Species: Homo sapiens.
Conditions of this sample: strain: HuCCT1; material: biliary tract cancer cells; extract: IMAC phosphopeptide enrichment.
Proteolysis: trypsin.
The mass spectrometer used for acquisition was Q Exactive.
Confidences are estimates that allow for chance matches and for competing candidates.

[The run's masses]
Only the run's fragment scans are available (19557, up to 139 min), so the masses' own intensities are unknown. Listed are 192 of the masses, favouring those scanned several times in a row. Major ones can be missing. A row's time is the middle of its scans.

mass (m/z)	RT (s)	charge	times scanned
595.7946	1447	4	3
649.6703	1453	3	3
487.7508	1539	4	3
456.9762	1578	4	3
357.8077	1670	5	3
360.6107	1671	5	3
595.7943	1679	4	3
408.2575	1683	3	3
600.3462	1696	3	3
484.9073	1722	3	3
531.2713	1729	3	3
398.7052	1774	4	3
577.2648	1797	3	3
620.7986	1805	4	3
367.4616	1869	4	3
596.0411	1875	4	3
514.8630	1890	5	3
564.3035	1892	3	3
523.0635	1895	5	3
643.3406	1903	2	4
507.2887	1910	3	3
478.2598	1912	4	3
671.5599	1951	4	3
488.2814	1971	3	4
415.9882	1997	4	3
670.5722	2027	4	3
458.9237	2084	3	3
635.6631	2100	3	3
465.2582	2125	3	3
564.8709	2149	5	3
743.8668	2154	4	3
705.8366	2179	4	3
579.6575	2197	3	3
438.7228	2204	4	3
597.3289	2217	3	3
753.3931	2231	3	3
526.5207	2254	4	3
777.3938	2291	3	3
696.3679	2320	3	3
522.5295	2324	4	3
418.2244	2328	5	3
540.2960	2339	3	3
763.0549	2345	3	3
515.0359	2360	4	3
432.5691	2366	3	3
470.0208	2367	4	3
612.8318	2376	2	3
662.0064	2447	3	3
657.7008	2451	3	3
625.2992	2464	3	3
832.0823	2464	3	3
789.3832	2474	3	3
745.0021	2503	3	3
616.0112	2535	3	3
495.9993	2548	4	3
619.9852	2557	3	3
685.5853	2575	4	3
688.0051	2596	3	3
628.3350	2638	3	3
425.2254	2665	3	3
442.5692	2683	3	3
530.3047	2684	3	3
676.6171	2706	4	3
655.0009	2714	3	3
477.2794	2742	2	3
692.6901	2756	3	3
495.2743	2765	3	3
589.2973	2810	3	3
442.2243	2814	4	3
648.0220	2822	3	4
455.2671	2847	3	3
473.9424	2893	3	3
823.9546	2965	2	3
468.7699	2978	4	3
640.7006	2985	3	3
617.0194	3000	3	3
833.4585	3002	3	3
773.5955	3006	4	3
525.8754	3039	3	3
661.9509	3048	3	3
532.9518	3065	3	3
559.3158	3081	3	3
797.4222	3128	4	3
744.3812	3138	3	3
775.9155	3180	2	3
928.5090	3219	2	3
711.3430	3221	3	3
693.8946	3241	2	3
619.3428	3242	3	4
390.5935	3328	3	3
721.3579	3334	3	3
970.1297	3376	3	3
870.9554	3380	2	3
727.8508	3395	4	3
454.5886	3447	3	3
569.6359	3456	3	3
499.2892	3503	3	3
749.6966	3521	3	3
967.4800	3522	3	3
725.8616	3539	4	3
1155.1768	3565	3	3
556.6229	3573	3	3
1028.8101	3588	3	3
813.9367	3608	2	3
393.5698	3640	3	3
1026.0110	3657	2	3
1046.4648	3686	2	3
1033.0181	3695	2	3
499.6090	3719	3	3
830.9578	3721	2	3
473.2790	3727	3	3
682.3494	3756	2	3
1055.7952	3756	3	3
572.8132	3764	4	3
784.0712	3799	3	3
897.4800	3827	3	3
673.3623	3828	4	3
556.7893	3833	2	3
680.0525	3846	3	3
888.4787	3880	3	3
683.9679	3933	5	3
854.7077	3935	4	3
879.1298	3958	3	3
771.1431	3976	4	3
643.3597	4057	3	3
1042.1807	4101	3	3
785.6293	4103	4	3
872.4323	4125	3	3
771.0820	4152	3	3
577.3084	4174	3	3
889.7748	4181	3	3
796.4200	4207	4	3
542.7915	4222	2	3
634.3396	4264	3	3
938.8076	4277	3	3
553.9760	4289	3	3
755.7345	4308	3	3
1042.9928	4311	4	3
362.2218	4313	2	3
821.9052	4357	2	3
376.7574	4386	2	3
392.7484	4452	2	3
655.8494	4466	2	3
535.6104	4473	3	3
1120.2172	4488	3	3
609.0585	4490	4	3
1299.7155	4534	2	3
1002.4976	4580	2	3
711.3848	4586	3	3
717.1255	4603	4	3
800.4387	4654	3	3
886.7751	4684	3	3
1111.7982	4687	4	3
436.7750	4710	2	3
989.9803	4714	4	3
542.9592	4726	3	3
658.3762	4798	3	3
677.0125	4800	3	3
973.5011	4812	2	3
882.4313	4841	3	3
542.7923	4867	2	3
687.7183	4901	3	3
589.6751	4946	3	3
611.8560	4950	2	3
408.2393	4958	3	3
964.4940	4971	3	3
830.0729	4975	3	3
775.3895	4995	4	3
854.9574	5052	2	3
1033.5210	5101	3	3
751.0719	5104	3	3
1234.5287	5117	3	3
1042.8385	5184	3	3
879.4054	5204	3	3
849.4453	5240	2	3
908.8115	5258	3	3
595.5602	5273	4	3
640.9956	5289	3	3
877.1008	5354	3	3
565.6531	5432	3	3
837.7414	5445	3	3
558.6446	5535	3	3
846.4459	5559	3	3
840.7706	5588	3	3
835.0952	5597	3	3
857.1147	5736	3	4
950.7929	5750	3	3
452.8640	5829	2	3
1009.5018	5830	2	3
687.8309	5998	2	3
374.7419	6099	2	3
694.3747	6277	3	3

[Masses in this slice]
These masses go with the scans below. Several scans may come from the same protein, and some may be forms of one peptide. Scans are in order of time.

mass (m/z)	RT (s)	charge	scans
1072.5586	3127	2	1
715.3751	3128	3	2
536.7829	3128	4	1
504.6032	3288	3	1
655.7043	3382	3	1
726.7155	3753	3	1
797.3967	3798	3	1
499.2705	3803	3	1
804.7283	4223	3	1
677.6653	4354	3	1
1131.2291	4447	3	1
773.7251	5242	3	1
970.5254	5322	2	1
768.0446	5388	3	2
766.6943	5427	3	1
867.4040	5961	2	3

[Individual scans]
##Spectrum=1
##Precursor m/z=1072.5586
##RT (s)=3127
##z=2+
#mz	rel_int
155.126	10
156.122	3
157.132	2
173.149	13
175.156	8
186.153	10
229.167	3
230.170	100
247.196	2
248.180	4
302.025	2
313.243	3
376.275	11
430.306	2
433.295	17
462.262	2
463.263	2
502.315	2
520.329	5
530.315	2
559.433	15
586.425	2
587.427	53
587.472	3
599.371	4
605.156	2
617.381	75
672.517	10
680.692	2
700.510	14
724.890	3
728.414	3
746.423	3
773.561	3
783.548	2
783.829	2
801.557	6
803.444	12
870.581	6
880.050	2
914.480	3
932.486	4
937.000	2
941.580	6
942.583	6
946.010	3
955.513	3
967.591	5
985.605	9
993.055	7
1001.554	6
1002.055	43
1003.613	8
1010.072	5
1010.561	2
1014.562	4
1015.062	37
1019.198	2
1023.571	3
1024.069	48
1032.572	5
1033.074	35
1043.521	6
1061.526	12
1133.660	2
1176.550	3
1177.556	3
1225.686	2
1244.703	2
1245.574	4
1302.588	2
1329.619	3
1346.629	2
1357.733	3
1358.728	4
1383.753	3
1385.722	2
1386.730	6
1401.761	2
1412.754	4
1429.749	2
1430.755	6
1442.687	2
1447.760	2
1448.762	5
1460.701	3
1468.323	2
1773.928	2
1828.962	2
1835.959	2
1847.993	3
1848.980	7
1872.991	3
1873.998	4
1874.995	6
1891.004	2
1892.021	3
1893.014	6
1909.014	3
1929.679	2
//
Assignment: (tmt)-K(tmt)LTS(ph)DEEGEPSGK(tmt)
Reliability: 0.98
Source protein: RNA polymerase-associated protein LEO1 (LEO1, Q8WVC0)
Fragment ions: y1 +K(tmt) = 376.275, y2 +G = 433.295, y3 +S = 520.329, y4 +P = 617.381, y5 +E = 746.423, y6 +G = 803.444, y7 +E = 932.486, y8 +E = 1061.526, y9 +D = 1176.550, b1 +(tmt)-K(tmt) = 587.427, b2 +L = 700.510, b3 +T = 801.557, y3-H2O = 502.315, y4-H2O = 599.371, y5-H2O = 728.414, y7-H2O = 914.480, y8-H2O = 1043.521, y10-H3PO4 = 1245.574, y11-H3PO4 = 1346.629, b3-H2O = 783.548, b4-H3PO4 = 870.581, b5-H3PO4 = 985.605, b9-H3PO4 = 1429.749, a1 = 559.433, a2 = 672.517, a3 = 773.561, prec-H3PO4^2 = 1023.571, whole tag = 230.170, y9 M+1 = 1177.556

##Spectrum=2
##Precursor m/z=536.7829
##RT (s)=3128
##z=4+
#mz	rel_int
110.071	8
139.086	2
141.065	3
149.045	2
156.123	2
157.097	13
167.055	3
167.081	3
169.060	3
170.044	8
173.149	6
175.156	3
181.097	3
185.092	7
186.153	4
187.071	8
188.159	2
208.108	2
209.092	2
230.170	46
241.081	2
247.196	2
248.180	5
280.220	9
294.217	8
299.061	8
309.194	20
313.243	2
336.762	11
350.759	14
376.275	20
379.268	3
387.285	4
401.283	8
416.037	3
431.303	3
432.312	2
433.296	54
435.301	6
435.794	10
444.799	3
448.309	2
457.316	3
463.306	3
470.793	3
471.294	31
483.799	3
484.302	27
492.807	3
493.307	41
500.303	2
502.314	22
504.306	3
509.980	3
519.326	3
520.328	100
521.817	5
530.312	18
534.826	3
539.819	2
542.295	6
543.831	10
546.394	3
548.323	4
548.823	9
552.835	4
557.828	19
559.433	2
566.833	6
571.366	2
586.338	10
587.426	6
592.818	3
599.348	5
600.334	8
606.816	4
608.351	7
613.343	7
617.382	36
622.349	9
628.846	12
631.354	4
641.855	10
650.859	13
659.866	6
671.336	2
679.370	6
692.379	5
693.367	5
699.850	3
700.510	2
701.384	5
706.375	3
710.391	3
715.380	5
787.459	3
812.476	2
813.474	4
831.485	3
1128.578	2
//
Same neutral mass as scan 1, at another charge and at about the same time. Recurring here: that scan's b1, b2, y1, y2, y3 and y4.
Assignment: (tmt)-K(tmt)LTS(ph)DEEGEPSGK(tmt)
Reliability: 0.90
Lower-ranked matches: (tmt)-K(tmt)LT(ph)SDEEGEPSGK(tmt) (confidence 0.05)
Too few site-determining ions to place the modification firmly.
Source protein: RNA polymerase-associated protein LEO1 (LEO1, Q8WVC0)
Fragment ions, taking the likeliest candidate: y1 +K(tmt) = 376.275, y2 +G = 433.296, y3 +S = 520.328, y4 +P = 617.382, y4^2 = 309.194, b1 +(tmt)-K(tmt) = 587.426, b1^2 = 294.217, b2 +L = 700.510, b2^2 = 350.759, b3^2 +T = 401.283, b5^2 +S(ph)D = 542.295, b6^2 +E = 606.816, b7^2 +E = 671.336, b8^2 +G = 699.850, y3-H2O = 502.314, b4-H3PO4^2 = 435.794, b5-H3PO4^2 = 493.307, b6-H3PO4^2 = 557.828, b7-H3PO4^2 = 622.349, b8-H3PO4^2 = 650.859, b9-H3PO4^2 = 715.380, a1 = 559.433, int. PS-CO = 157.097, int. PS-H2O = 167.081, int. EG-H2O = 169.060, int. PS = 185.092, int. EG = 187.071, whole tag = 230.170

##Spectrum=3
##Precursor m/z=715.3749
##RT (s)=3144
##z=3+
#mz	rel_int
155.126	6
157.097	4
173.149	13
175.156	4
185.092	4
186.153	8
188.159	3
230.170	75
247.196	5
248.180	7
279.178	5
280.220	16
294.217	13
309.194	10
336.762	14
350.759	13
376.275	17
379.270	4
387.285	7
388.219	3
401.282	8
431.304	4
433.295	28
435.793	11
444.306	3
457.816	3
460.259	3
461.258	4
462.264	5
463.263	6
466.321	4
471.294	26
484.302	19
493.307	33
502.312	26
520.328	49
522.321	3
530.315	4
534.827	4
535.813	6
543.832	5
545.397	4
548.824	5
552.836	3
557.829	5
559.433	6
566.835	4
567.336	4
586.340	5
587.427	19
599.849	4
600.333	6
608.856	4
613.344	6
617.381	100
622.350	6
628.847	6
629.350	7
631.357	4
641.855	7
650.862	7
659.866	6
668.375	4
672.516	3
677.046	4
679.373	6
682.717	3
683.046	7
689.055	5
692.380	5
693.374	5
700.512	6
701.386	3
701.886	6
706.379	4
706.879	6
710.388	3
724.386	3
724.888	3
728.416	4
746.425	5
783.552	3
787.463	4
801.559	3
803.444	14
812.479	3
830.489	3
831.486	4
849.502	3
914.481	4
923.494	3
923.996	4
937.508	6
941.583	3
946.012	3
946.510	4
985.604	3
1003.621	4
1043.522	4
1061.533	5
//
The same neutral mass as scan 1, at another charge and at about the same time. Shared peaks include that scan's b3, y1, y2, y3, y4, y5, y6 and y8.
Assignment: (tmt)-K(tmt)LTS(ph)DEEGEPSGK(tmt)
Reliability: 0.98
Source protein: RNA polymerase-associated protein LEO1 (LEO1, Q8WVC0)
Fragment ions: y1 +K(tmt) = 376.275, y2 +G = 433.295, y3 +S = 520.328, y4 +P = 617.381, y4^2 = 309.194, y5 +E = 746.425, y6 +G = 803.444, y8 +EE = 1061.533, b1 +(tmt)-K(tmt) = 587.427, b1^2 = 294.217, b2 +L = 700.512, b2^2 = 350.759, b3 +T = 801.559, b3^2 = 401.282, y5-H2O = 728.416, y7-H2O = 914.481, y8-H2O = 1043.522, b3-H2O = 783.552, b4-H3PO4^2 = 435.793, b5-H3PO4 = 985.604, b5-H3PO4^2 = 493.307, b6-H3PO4^2 = 557.829, b7-H3PO4^2 = 622.350, b8-H3PO4^2 = 650.862, a1 = 559.433, a2 = 672.516, prec-H3PO4^3 = 682.717, int. PS-CO = 157.097, int. PS = 185.092, whole tag = 230.170, prec-H3PO4^3 M+1 = 683.046

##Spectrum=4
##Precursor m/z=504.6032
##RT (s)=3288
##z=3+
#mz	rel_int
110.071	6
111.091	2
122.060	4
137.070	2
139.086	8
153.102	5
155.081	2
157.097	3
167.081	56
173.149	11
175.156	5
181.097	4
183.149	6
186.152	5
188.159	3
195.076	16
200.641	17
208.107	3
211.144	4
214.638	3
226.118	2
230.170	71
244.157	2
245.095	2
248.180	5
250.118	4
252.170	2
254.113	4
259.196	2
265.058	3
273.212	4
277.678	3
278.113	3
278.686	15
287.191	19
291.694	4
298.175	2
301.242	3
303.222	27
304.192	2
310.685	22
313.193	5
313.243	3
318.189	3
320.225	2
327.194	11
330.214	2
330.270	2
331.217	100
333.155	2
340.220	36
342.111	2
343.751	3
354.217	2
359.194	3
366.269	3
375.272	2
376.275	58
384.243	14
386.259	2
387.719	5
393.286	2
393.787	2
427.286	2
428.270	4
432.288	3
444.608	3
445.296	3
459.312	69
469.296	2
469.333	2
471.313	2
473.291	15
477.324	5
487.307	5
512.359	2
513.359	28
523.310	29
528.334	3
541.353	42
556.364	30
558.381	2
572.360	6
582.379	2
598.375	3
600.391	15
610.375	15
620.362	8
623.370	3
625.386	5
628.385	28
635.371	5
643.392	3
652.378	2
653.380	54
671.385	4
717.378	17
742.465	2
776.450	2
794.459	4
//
Assignment: (tmt)-TPLSPS(ph)PM(ox)K(tmt)
Reliability: 0.80
Lower-ranked matches: (tmt)-TPLS(ph)PSPM(ox)K(tmt) (confidence 0.15)
Too few site-determining ions to place the modification firmly.
Source protein: Cytospin-A (SPECC1L, Q69YQ0)
Fragment ions, taking the likeliest candidate: y1 +K(tmt) = 376.275, y2 +M(ox) = 523.310, y3 +P = 620.362, y3^2 = 310.685, b1 +(tmt)-T = 331.217, b2 +P = 428.270, b3 +L = 541.353, b4 +S = 628.385, y2-CH4SO = 459.312, y3-CH4SO = 556.364, y3-CH4SO^2 = 278.686, b4-H2O = 610.375, b6-H3PO4 = 794.459, a1 = 303.222, a3 = 513.359, a4 = 600.391, int. PLS = 298.175, whole tag = 230.170

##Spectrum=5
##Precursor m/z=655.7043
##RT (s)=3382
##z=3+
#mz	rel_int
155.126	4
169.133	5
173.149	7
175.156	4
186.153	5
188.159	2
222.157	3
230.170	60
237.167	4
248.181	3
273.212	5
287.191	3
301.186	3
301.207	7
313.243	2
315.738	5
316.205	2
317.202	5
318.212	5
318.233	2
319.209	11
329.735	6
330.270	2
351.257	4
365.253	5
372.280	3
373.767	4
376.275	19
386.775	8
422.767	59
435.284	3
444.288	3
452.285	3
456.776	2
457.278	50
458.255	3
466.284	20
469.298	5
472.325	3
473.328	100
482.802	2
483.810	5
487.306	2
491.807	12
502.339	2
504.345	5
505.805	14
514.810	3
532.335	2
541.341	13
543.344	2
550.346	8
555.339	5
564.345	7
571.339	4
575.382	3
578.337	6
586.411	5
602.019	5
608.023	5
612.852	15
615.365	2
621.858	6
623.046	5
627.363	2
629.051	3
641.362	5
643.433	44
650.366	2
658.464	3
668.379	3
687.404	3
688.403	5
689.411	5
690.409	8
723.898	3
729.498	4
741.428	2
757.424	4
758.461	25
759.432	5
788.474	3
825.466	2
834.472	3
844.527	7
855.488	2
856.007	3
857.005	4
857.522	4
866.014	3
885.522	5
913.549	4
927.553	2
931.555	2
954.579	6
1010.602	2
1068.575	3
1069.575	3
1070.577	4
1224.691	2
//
Assignment: (tmt)-AK(tmt)ADS(ph)PVNGLPK(tmt) isolated at M+1
Reliability: 0.90
Fragment ions: y1 +K(tmt) = 376.275, y2 +P = 473.328, y2^2 = 237.167, y3 +L = 586.411, y4 +G = 643.433, b1 +(tmt)-A = 301.207, b2 +K(tmt) = 658.464, b2^2 = 329.735, b3 +A = 729.498, b3^2 = 365.253, b4 +D = 844.527, b4^2 = 422.767, b5-H3PO4 = 913.549, b5-H3PO4^2 = 457.278, b6-H3PO4 = 1010.602, b6-H3PO4^2 = 505.805, b7-H3PO4^2 = 555.339, a1 = 273.212, whole tag = 230.170

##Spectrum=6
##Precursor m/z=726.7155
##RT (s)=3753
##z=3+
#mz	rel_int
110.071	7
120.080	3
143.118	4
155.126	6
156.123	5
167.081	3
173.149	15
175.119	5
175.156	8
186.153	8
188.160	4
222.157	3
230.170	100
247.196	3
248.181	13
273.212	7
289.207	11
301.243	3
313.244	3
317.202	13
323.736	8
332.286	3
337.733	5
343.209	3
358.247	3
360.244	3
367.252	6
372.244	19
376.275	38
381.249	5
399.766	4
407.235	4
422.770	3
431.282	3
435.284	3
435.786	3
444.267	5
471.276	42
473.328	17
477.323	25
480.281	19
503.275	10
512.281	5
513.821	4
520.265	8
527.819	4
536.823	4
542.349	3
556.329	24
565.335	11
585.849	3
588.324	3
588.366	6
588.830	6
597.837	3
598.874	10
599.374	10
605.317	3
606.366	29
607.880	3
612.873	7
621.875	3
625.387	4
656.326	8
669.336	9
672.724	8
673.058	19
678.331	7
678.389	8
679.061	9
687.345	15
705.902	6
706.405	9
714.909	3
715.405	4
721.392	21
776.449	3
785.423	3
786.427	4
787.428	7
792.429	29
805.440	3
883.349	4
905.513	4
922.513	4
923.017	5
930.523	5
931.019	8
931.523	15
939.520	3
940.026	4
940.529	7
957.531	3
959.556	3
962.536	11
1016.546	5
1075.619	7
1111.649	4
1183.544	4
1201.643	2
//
Assignment: (tmt)-SK(tmt)S(ph)M(ox)DLGIADETK(tmt)
Reliability: 0.98
Source protein: Partitioning defective 3 homolog (PARD3, Q8TEW0)
Fragment ions: y1 +K(tmt) = 376.275, y2 +T = 477.323, y3 +E = 606.366, y4 +D = 721.392, y5 +A = 792.429, y6 +I = 905.513, y7 +G = 962.536, y8 +L = 1075.619, b1 +(tmt)-S = 317.202, b2^2 +K(tmt) = 337.733, b3-H3PO4^2 = 372.244, b5-H3PO4^2 = 503.275, b7-H3PO4^2 = 588.324, a1 = 289.207, whole tag = 230.170

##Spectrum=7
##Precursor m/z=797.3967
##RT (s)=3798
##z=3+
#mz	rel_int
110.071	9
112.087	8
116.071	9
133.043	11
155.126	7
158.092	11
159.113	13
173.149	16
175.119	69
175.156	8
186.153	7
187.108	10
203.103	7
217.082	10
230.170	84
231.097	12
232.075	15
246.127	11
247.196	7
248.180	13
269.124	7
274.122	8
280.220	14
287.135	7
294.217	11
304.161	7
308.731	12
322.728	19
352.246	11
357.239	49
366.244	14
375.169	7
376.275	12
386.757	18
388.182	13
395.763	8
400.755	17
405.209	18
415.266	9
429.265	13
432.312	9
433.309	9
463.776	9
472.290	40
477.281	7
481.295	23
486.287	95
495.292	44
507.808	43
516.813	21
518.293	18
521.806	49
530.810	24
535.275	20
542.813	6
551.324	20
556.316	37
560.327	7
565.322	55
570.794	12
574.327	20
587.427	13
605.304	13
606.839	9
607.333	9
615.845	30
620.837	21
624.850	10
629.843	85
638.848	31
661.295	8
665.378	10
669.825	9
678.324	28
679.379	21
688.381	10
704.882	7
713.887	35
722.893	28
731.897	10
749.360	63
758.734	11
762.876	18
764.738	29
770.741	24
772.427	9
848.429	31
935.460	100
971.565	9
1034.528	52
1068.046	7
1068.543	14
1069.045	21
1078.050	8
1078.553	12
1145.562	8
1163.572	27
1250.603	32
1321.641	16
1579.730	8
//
Assignment: (tmt)-K(tmt)GS(ph)SGNASEVSVAC(cam)LTER
Reliability: 0.70
Lower-ranked matches: (tmt)-K(tmt)GSS(ph)GNASEVSVAC(cam)LTER (confidence 0.25)
Too few site-determining ions to place the modification firmly.
Source protein: Cytospin-A (SPECC1L, Q69YQ0)
Fragment ions, taking the likeliest candidate: y1 +R = 175.119, y2 +E = 304.161, y3 +T = 405.209, y4 +L = 518.293, y5 +C(cam) = 678.324, y6 +A = 749.360, y7 +V = 848.429, y8 +S = 935.460, y9 +V = 1034.528, y10 +E = 1163.572, y11 +S = 1250.603, y12 +A = 1321.641, y15 +SGN = 1579.730, b1 +(tmt)-K(tmt) = 587.427, b1^2 = 294.217, b2^2 +G = 322.728, b6^2 = 535.275, b7^2 +A = 570.794, y1-NH3 = 158.092, y2-NH3 = 287.135, y3-NH3 = 388.182, y5-NH3 = 661.295, y10-H2O = 1145.562, b3-H3PO4^2 = 357.239, b4-H3PO4^2 = 400.755, b5-H3PO4^2 = 429.265, b6-H3PO4 = 971.565, b6-H3PO4^2 = 486.287, b7-H3PO4^2 = 521.806, b8-H3PO4^2 = 565.322, b8-H2O^2 = 605.304, b9-H3PO4^2 = 629.843, b9-H2O^2 = 669.825, b10-H3PO4^2 = 679.379, b11-H3PO4^2 = 722.893, b11-H2O^2 = 762.876, b12-H3PO4^2 = 772.427, prec-H3PO4^3 = 764.738, int. VS-CO = 159.113, int. VS = 187.108, int. TE-CO = 203.103, int. SE = 217.082, int. TE = 231.097, int. AC(cam) = 232.075, int. C(cam)L-CO = 246.127, int. C(cam)L = 274.122, int. C(cam)LT = 375.169, immonium R-NH3 = 112.087, immonium C(cam) = 133.043, whole tag = 230.170

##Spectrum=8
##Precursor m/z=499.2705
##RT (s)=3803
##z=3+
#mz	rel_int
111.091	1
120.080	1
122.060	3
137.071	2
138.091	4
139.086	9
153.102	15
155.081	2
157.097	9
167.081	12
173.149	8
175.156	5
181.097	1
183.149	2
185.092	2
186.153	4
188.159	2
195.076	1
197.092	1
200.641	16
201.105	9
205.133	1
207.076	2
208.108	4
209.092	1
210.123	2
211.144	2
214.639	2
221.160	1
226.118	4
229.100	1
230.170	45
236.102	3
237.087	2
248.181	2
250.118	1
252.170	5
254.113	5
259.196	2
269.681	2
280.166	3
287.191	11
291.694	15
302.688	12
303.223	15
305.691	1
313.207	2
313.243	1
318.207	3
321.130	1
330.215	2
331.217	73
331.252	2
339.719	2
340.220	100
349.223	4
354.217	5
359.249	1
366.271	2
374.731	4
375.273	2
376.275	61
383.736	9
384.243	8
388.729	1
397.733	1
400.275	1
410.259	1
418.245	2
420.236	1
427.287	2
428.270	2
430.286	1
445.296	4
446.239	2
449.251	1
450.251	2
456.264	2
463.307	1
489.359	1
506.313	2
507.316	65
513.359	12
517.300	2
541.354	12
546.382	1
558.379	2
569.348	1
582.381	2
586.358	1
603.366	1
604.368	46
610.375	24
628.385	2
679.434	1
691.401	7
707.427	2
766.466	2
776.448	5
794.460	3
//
Assignment: (tmt)-TPLS(ph)PSPMK(tmt)
Reliability: 0.99
Source protein: Cytospin-A (SPECC1L, Q69YQ0)
Fragment ions: y1 +K(tmt) = 376.275, y2 +M = 507.316, y3 +P = 604.368, y3^2 = 302.688, y4 +S = 691.401, b1 +(tmt)-T = 331.217, b2 +P = 428.270, b3 +L = 541.354, y1-NH3 = 359.249, y3-H2O = 586.358, b2-H2O = 410.259, b4-H3PO4 = 610.375, b5-H3PO4 = 707.427, b6-H3PO4 = 794.460, a1 = 303.223, a2 = 400.275, a3 = 513.359, int. PS-CO = 157.097, int. PS-H2O = 167.081, int. PL-CO = 183.149, int. PS = 185.092, int. PM-CO = 201.105, int. PL = 211.144, int. PM = 229.100, whole tag = 230.170

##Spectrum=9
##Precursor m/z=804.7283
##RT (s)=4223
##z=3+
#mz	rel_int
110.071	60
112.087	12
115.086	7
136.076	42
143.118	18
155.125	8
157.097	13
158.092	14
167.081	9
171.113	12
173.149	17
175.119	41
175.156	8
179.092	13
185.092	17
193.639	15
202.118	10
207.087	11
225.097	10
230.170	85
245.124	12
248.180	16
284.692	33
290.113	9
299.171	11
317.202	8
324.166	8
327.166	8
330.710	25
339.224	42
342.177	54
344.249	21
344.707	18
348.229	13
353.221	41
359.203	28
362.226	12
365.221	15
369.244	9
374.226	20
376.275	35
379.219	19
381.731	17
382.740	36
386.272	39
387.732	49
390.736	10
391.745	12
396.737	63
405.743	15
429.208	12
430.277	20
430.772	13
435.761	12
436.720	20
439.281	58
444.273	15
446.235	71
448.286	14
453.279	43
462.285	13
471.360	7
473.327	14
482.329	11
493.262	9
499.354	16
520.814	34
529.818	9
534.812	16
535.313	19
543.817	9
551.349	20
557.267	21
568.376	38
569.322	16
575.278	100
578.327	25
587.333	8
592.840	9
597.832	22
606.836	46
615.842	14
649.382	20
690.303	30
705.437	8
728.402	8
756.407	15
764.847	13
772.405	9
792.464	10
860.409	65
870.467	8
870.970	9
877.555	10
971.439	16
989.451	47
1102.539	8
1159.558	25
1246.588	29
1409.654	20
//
Assignment: (tmt)-RIS(ph)HSLYSGIEGLDESPSR
Reliability: 0.95
Source protein: Partitioning defective 3 homolog (PARD3, Q8TEW0)
Fragment ions: y1 +R = 175.119, y3 +PS = 359.203, y4 +S = 446.235, y5 +E = 575.278, y6 +D = 690.303, y8 +GL = 860.409, y9 +E = 989.451, y10 +I = 1102.539, y11 +G = 1159.558, y12 +S = 1246.588, y13 +Y = 1409.654, b1 +(tmt)-R = 386.272, b1^2 = 193.639, b2 +I = 499.354, y1-NH3 = 158.092, y2-NH3 = 245.124, y3-NH3 = 342.177, y4-NH3 = 429.208, y5-H2O = 557.267, y9-H2O = 971.439, b2-NH3 = 482.329, b3-H3PO4 = 568.376, b3-H3PO4^2 = 284.692, b4-H3PO4 = 705.437, b4-H3PO4^2 = 353.221, b5-H3PO4 = 792.464, b5-H3PO4^2 = 396.737, b5-H2O^2 = 436.720, b6-H3PO4^2 = 453.279, b6-H2O^2 = 493.262, b7-H3PO4^2 = 534.812, b8-H3PO4^2 = 578.327, b9-H3PO4^2 = 606.836, b12-H3PO4^2 = 756.407, b14-H3PO4^2 = 870.467, a2 = 471.360, int. GI-CO = 143.118, int. SP-CO = 157.097, int. SP-H2O = 167.081, int. GI = 171.113, int. SP = 185.092, int. HS-H2O = 207.087, int. HS = 225.097, immonium H = 110.071, immonium R-NH3 = 112.087, immonium Y = 136.076, whole tag = 230.170, b7-H3PO4^2 M+1 = 535.313, b14-H3PO4^2 M+1 = 870.970

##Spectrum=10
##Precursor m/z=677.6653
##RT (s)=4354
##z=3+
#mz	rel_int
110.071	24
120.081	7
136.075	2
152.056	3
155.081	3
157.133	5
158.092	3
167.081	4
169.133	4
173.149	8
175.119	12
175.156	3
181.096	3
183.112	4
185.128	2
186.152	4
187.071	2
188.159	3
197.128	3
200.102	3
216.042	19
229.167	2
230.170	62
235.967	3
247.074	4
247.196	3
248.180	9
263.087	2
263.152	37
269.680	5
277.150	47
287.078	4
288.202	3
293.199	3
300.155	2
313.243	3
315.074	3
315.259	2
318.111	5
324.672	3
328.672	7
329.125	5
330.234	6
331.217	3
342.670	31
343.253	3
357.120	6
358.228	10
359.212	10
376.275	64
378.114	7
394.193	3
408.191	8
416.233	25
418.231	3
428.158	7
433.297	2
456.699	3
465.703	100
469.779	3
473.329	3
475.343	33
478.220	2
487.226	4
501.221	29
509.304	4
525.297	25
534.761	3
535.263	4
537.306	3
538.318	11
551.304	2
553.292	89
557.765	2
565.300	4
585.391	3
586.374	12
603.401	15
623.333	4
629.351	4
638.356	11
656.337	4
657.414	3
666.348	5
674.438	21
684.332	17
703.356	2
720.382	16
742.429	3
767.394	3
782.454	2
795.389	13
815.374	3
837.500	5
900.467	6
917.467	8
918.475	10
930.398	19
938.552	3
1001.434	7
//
Assignment: (tmt)-EGHMMDALY(ph)AQVK(tmt)
Reliability: 0.99
Source protein: Partitioning defective 3 homolog (PARD3, Q8TEW0)
Fragment ions: y1 +K(tmt) = 376.275, y2 +V = 475.343, y3 +Q = 603.401, y4 +A = 674.438, y5 +Y(ph) = 917.467, b1 +(tmt)-E = 359.212, b2 +G = 416.233, b3 +H = 553.292, b3^2 = 277.150, b4 +M = 684.332, b4^2 = 342.670, b5 +M = 815.374, b5^2 = 408.191, b6 +D = 930.398, b6^2 = 465.703, b7 +A = 1001.434, b7^2 = 501.221, b8^2 +L = 557.765, y3-H2O = 585.391, y3-NH3 = 586.374, y4-NH3 = 657.414, b6-H2O^2 = 456.699, a1 = 331.217, a3 = 525.297, a4 = 656.337, int. AL-CO = 157.133, int. AL = 185.128, int. DA = 187.071, int. AQ = 200.102, int. MD = 247.074, int. MM = 263.087, int. Y(ph)A-CO = 287.078, int. DAL = 300.155, int. Y(ph)A = 315.074, int. MDA = 318.111, int. LY(ph)-CO = 329.125, int. LY(ph) = 357.120, int. MMD = 378.114, int. ALY(ph) = 428.158, immonium H = 110.071, immonium Y = 136.075, immonium Y(ph) = 216.042, whole tag = 230.170

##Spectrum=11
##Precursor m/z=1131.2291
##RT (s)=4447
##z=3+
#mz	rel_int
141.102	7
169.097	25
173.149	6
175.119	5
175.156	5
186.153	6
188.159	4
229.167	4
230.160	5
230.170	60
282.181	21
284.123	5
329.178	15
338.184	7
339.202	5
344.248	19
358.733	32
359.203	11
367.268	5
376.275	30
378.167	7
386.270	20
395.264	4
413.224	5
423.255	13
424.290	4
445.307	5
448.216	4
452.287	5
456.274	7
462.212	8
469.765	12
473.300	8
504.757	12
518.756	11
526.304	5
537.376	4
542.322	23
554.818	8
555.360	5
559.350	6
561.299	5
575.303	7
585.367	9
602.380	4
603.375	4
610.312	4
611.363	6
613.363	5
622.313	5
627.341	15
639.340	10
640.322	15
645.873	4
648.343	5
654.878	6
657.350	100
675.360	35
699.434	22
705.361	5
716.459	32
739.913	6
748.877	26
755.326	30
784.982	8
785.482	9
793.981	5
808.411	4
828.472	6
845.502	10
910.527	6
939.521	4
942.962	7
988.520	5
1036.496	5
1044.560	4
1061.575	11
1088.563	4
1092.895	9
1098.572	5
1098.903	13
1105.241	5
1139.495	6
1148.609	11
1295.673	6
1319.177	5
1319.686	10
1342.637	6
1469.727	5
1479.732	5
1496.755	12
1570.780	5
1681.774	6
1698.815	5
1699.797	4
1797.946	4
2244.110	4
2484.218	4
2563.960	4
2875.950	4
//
Assignment: (tmt)-RSS(ph)DPALIGLSTSVSDSNFSSEEPSRK(tmt)
Reliability: 0.95
Lower-ranked matches: (tmt)-RS(ph)SDPALIGLSTSVSDSNFSSEEPSRK(tmt) (confidence 0.05)
Too few site-determining ions to place the modification firmly.
Source protein: Partitioning defective 3 homolog (PARD3, Q8TEW0)
Fragment ions, taking the likeliest candidate: y1 +K(tmt) = 376.275, y4 +PSR = 716.459, y4^2 = 358.733, y5 +E = 845.502, y5^2 = 423.255, y7 +SE = 1061.575, y8 +S = 1148.609, y9 +F = 1295.673, y9^2 = 648.343, y10^2 +N = 705.361, y11 +S = 1496.755, y11^2 = 748.877, y13 +SD = 1698.815, y15^2 +SV = 942.962, y23^2 = 1319.177, b1 +(tmt)-R = 386.270, b2 +S = 473.300, b4 +S(ph)D = 755.326, b4^2 = 378.167, b6^2 +PA = 462.212, b7 +L = 1036.496, b7^2 = 518.756, b8^2 +I = 575.303, b10 +GL = 1319.686, y3-NH3 = 602.380, y4-NH3 = 699.434, y5-NH3 = 828.472, y7-NH3 = 1044.560, y9-H2O^2 = 639.340, y11-NH3 = 1479.732, y13-NH3 = 1681.774, b2-NH3 = 456.274, b3-H3PO4 = 542.322, b4-H3PO4 = 657.350, b4-H3PO4^2 = 329.178, b6-H3PO4^2 = 413.224, b7-H3PO4^2 = 469.765, b8-H3PO4^2 = 526.304, b9-H3PO4^2 = 554.818, b10-H3PO4^2 = 611.363, b11-H3PO4^2 = 654.878, b16-H3PO4 = 1797.946, a2 = 445.307, prec-H3PO4^3 = 1098.572, int. PA-CO = 141.102, int. PA = 169.097, int. PAL = 282.181, int. DPA = 284.123, int. PALI = 395.264, int. PALIG = 452.287, whole tag = 230.170, prec-H3PO4^3 M+1 = 1098.903

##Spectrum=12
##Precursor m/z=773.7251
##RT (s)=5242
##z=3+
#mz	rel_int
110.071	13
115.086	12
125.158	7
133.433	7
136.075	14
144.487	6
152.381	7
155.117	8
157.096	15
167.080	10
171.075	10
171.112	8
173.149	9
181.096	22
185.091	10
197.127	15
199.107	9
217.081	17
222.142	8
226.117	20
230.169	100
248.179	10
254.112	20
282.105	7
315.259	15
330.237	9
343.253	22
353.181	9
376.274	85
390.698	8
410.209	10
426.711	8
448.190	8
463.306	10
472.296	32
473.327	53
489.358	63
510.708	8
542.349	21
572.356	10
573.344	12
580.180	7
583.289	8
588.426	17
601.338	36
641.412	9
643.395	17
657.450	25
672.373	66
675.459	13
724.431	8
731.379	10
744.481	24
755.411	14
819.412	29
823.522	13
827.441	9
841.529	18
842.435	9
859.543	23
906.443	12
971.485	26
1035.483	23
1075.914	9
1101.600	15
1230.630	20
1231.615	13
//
Assignment: (tmt)-LEEAM(ox)SELT(ph)MPSSVLK(tmt)
Reliability: 0.65
Lower-ranked matches: (tmt)-LEEAM(ox)SELTMPS(ph)SVLK(tmt) (confidence 0.25); (tmt)-LEEAM(ox)SELTMPSS(ph)VLK(tmt) (confidence 0.10)
Too few site-determining ions to place the modification firmly.
Source protein: Tetratricopeptide repeat protein 7A (TTC7A, Q9ULT0)
Fragment ions, taking the likeliest candidate: y1 +K(tmt) = 376.274, y2 +L = 489.358, y3 +V = 588.426, y4 +S = 675.459, y6 +PS = 859.543, b1 +(tmt)-L = 343.253, b2 +E = 472.296, b3 +E = 601.338, b4 +A = 672.373, b5 +M(ox) = 819.412, b6 +S = 906.443, b7 +E = 1035.483, y4-H2O = 657.450, y5-H2O = 744.481, y6-H2O = 841.529, b5-CH4SO = 755.411, b7-CH4SO = 971.485, b9-H3PO4 = 1231.615, a1 = 315.259, a3 = 573.344, int. PS-CO = 157.096, int. PS-H2O = 167.080, int. PS = 185.091, int. SE = 217.081, whole tag = 230.169

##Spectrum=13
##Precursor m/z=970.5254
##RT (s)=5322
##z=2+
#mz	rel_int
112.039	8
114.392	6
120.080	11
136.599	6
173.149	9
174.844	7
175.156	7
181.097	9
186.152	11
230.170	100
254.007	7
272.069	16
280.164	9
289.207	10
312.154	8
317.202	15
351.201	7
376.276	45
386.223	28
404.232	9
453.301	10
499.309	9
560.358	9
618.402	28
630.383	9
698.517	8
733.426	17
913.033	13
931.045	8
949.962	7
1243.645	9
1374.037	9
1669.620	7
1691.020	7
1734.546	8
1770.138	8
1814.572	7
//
Assignment: (tmt)-SSLEGPT(ph)ILDIEK(tmt)
Reliability: 0.55
Lower-ranked matches: (tmt)-SS(ph)LEGPTILDIEK(tmt) (confidence 0.35)
Too few site-determining ions to place the modification firmly.
Source protein: Cytoplasmic FMR1-interacting protein 1 (CYFIP1, Q7L576)
Fragment ions, taking the likeliest candidate: y1 +K(tmt) = 376.276, y3 +IE = 618.402, y4 +D = 733.426, b1 +(tmt)-S = 317.202, b2 +S = 404.232, b2-H2O = 386.223, b3-H2O = 499.309, a1 = 289.207, whole tag = 230.170

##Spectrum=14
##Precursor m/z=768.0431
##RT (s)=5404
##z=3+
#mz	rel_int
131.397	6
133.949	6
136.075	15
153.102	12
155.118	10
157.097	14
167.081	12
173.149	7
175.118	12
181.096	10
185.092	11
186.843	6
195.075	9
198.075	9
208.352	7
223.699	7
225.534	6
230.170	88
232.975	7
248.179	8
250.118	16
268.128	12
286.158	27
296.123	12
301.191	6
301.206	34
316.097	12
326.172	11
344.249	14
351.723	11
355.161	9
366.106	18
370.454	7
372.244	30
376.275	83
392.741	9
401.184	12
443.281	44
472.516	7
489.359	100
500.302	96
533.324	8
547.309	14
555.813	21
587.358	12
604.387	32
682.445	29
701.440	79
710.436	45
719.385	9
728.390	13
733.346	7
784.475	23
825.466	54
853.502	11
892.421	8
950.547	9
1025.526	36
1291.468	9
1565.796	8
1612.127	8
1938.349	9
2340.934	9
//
Assignment: (tmt)-AAAGPLDMS(ph)LPST(ph)PDIK(tmt)
Reliability: 0.70
Lower-ranked matches: (tmt)-AAAGPLDMSLPS(ph)T(ph)PDIK(tmt) (confidence 0.30)
Too few site-determining ions to place the modification firmly.
Source protein: Cyclic AMP-dependent transcription factor ATF-7 (ATF7, P17544)
Fragment ions, taking the likeliest candidate: y1 +K(tmt) = 376.275, y2 +I = 489.359, y3 +D = 604.387, y4 +P = 701.440, b1 +(tmt)-A = 301.206, b2 +A = 372.244, b3 +A = 443.281, b4 +G = 500.302, b6 +PL = 710.436, b7 +D = 825.466, y3-NH3 = 587.358, y5-H3PO4 = 784.475, y5-H3PO4^2 = 392.741, b9-H3PO4 = 1025.526, a2 = 344.249, a6 = 682.445, int. PS-CO = 157.097, int. PS-H2O = 167.081, int. PS = 185.092, int. PLD = 326.172, int. PST(ph) = 366.106, whole tag = 230.170

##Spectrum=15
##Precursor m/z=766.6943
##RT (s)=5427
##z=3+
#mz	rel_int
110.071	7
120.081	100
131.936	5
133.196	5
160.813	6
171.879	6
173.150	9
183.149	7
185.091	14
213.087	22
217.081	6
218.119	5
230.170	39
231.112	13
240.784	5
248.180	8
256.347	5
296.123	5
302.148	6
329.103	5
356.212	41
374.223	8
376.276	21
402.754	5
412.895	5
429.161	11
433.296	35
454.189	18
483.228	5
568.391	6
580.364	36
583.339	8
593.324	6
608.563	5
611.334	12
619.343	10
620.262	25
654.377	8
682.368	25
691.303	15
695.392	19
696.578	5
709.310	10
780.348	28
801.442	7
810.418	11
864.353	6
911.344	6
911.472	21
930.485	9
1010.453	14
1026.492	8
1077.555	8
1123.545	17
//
Assignment: (tmt)-GS(ph)PSAAFTFPDTDDFGK(tmt)
Reliability: 0.99
Source protein: Tetratricopeptide repeat protein 7A (TTC7A, Q9ULT0)
Fragment ions: y1 +K(tmt) = 376.276, y2 +G = 433.296, y3 +F = 580.364, y4 +D = 695.392, y5 +D = 810.418, y6 +T = 911.472, y7 +D = 1026.492, y8 +P = 1123.545, b2 +(tmt)-GS(ph) = 454.189, b5 +PSA = 709.310, b6 +A = 780.348, b2-H3PO4 = 356.212, b4-H2O = 620.262, b5-H3PO4 = 611.334, b5-H2O = 691.303, b6-H3PO4 = 682.368, b8-H3PO4 = 930.485, b8-H2O = 1010.453, b9-H3PO4 = 1077.555, int. PS = 185.091, int. PD = 213.087, int. DT = 217.081, int. PDTD = 429.161, immonium F = 120.081, whole tag = 230.170

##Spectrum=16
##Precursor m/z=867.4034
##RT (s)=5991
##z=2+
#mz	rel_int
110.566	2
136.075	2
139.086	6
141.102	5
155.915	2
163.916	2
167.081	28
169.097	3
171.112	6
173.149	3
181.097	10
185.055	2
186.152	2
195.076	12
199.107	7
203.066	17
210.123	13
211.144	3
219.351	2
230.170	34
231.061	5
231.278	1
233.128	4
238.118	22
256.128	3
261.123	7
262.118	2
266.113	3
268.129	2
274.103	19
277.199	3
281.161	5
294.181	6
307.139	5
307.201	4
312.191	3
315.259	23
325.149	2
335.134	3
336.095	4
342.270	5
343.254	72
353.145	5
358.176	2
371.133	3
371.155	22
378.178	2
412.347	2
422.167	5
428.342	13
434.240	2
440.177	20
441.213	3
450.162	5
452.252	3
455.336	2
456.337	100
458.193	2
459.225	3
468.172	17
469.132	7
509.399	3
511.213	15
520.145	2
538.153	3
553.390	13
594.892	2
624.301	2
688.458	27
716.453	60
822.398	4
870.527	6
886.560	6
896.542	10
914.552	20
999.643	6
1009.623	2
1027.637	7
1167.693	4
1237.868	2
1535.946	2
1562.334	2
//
Assignment: (tmt)-LLPYPTLAS(ph)PAS(ph)D
Reliability: 0.99
Source protein: TCF3 fusion partner (TFPT, P0C1Z6)
Fragment ions: y4 = 469.132, b1 +(tmt)-L = 343.254, b2 +L = 456.337, b3 +P = 553.390, b4 +Y = 716.453, b6 +PT = 914.552, b7 +L = 1027.637, y2-H3PO4 = 203.066, y3-H3PO4 = 274.103, y4-H3PO4 = 371.155, y5-H3PO4 = 538.153, b6-H2O = 896.542, b7-H2O = 1009.623, b9-H3PO4 = 1167.693, a1 = 315.259, a2 = 428.342, a4 = 688.458, a6 = 886.560, a7 = 999.643, int. PA-CO = 141.102, int. PA = 169.097, int. PT-CO = 171.112, int. PT-H2O = 181.097, int. PT = 199.107, int. LP = 211.144, int. PY-CO = 233.128, int. PY = 261.123, int. PTL-H2O = 294.181, int. PTL = 312.191, int. AS(ph)P = 336.095, int. PYP = 358.176, int. PYPT = 459.225, immonium Y = 136.075, whole tag = 230.170

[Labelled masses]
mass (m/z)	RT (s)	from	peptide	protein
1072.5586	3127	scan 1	(tmt)-K(tmt)LTS(ph)DEEGEPSGK(tmt)	LEO1
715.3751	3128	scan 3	(tmt)-K(tmt)LTS(ph)DEEGEPSGK(tmt)	LEO1
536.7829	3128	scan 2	(tmt)-K(tmt)LTS(ph)DEEGEPSGK(tmt) (site uncertain)	LEO1
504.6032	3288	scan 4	(tmt)-TPLSPS(ph)PM(ox)K(tmt) (site uncertain)	SPECC1L
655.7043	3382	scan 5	(tmt)-AK(tmt)ADS(ph)PVNGLPK(tmt) isolated at M+1	-
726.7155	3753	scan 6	(tmt)-SK(tmt)S(ph)M(ox)DLGIADETK(tmt)	PARD3
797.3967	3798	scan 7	(tmt)-K(tmt)GS(ph)SGNASEVSVAC(cam)LTER (site uncertain)	SPECC1L
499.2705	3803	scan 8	(tmt)-TPLS(ph)PSPMK(tmt)	SPECC1L
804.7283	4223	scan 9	(tmt)-RIS(ph)HSLYSGIEGLDESPSR	PARD3
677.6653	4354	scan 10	(tmt)-EGHMMDALY(ph)AQVK(tmt)	PARD3
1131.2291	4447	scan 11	(tmt)-RSS(ph)DPALIGLSTSVSDSNFSSEEPSRK(tmt) (site uncertain)	PARD3
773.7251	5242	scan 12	(tmt)-LEEAM(ox)SELT(ph)MPSSVLK(tmt) (site uncertain)	TTC7A
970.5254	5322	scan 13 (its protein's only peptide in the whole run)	(tmt)-SSLEGPT(ph)ILDIEK(tmt) (site uncertain)	CYFIP1 (rests on one peptide)
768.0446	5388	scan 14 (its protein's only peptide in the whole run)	(tmt)-AAAGPLDMS(ph)LPST(ph)PDIK(tmt) (site uncertain)	ATF7 (rests on one peptide)
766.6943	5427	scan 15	(tmt)-GS(ph)PSAAFTFPDTDDFGK(tmt)	TTC7A
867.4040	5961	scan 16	(tmt)-LLPYPTLAS(ph)PAS(ph)D	TFPT

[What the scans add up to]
- Scans 4, 7 and 8: 2 peptides of Cytospin-A (SPECC1L, Q69YQ0). These scans cover residues 382-399 and 865-873 of its 1117 residues.
- Scans 6, 9, 10 and 11: 4 peptides of Partitioning defective 3 homolog (PARD3, Q8TEW0). These scans cover residues 142-168, 713-731, 850-862 and 1119-1131 of its 1356 residues.
- Scans 12 and 15: 2 peptides of Tetratricopeptide repeat protein 7A (TTC7A, Q9ULT0). These scans cover residues 50-66 and 685-700 of its 858 residues.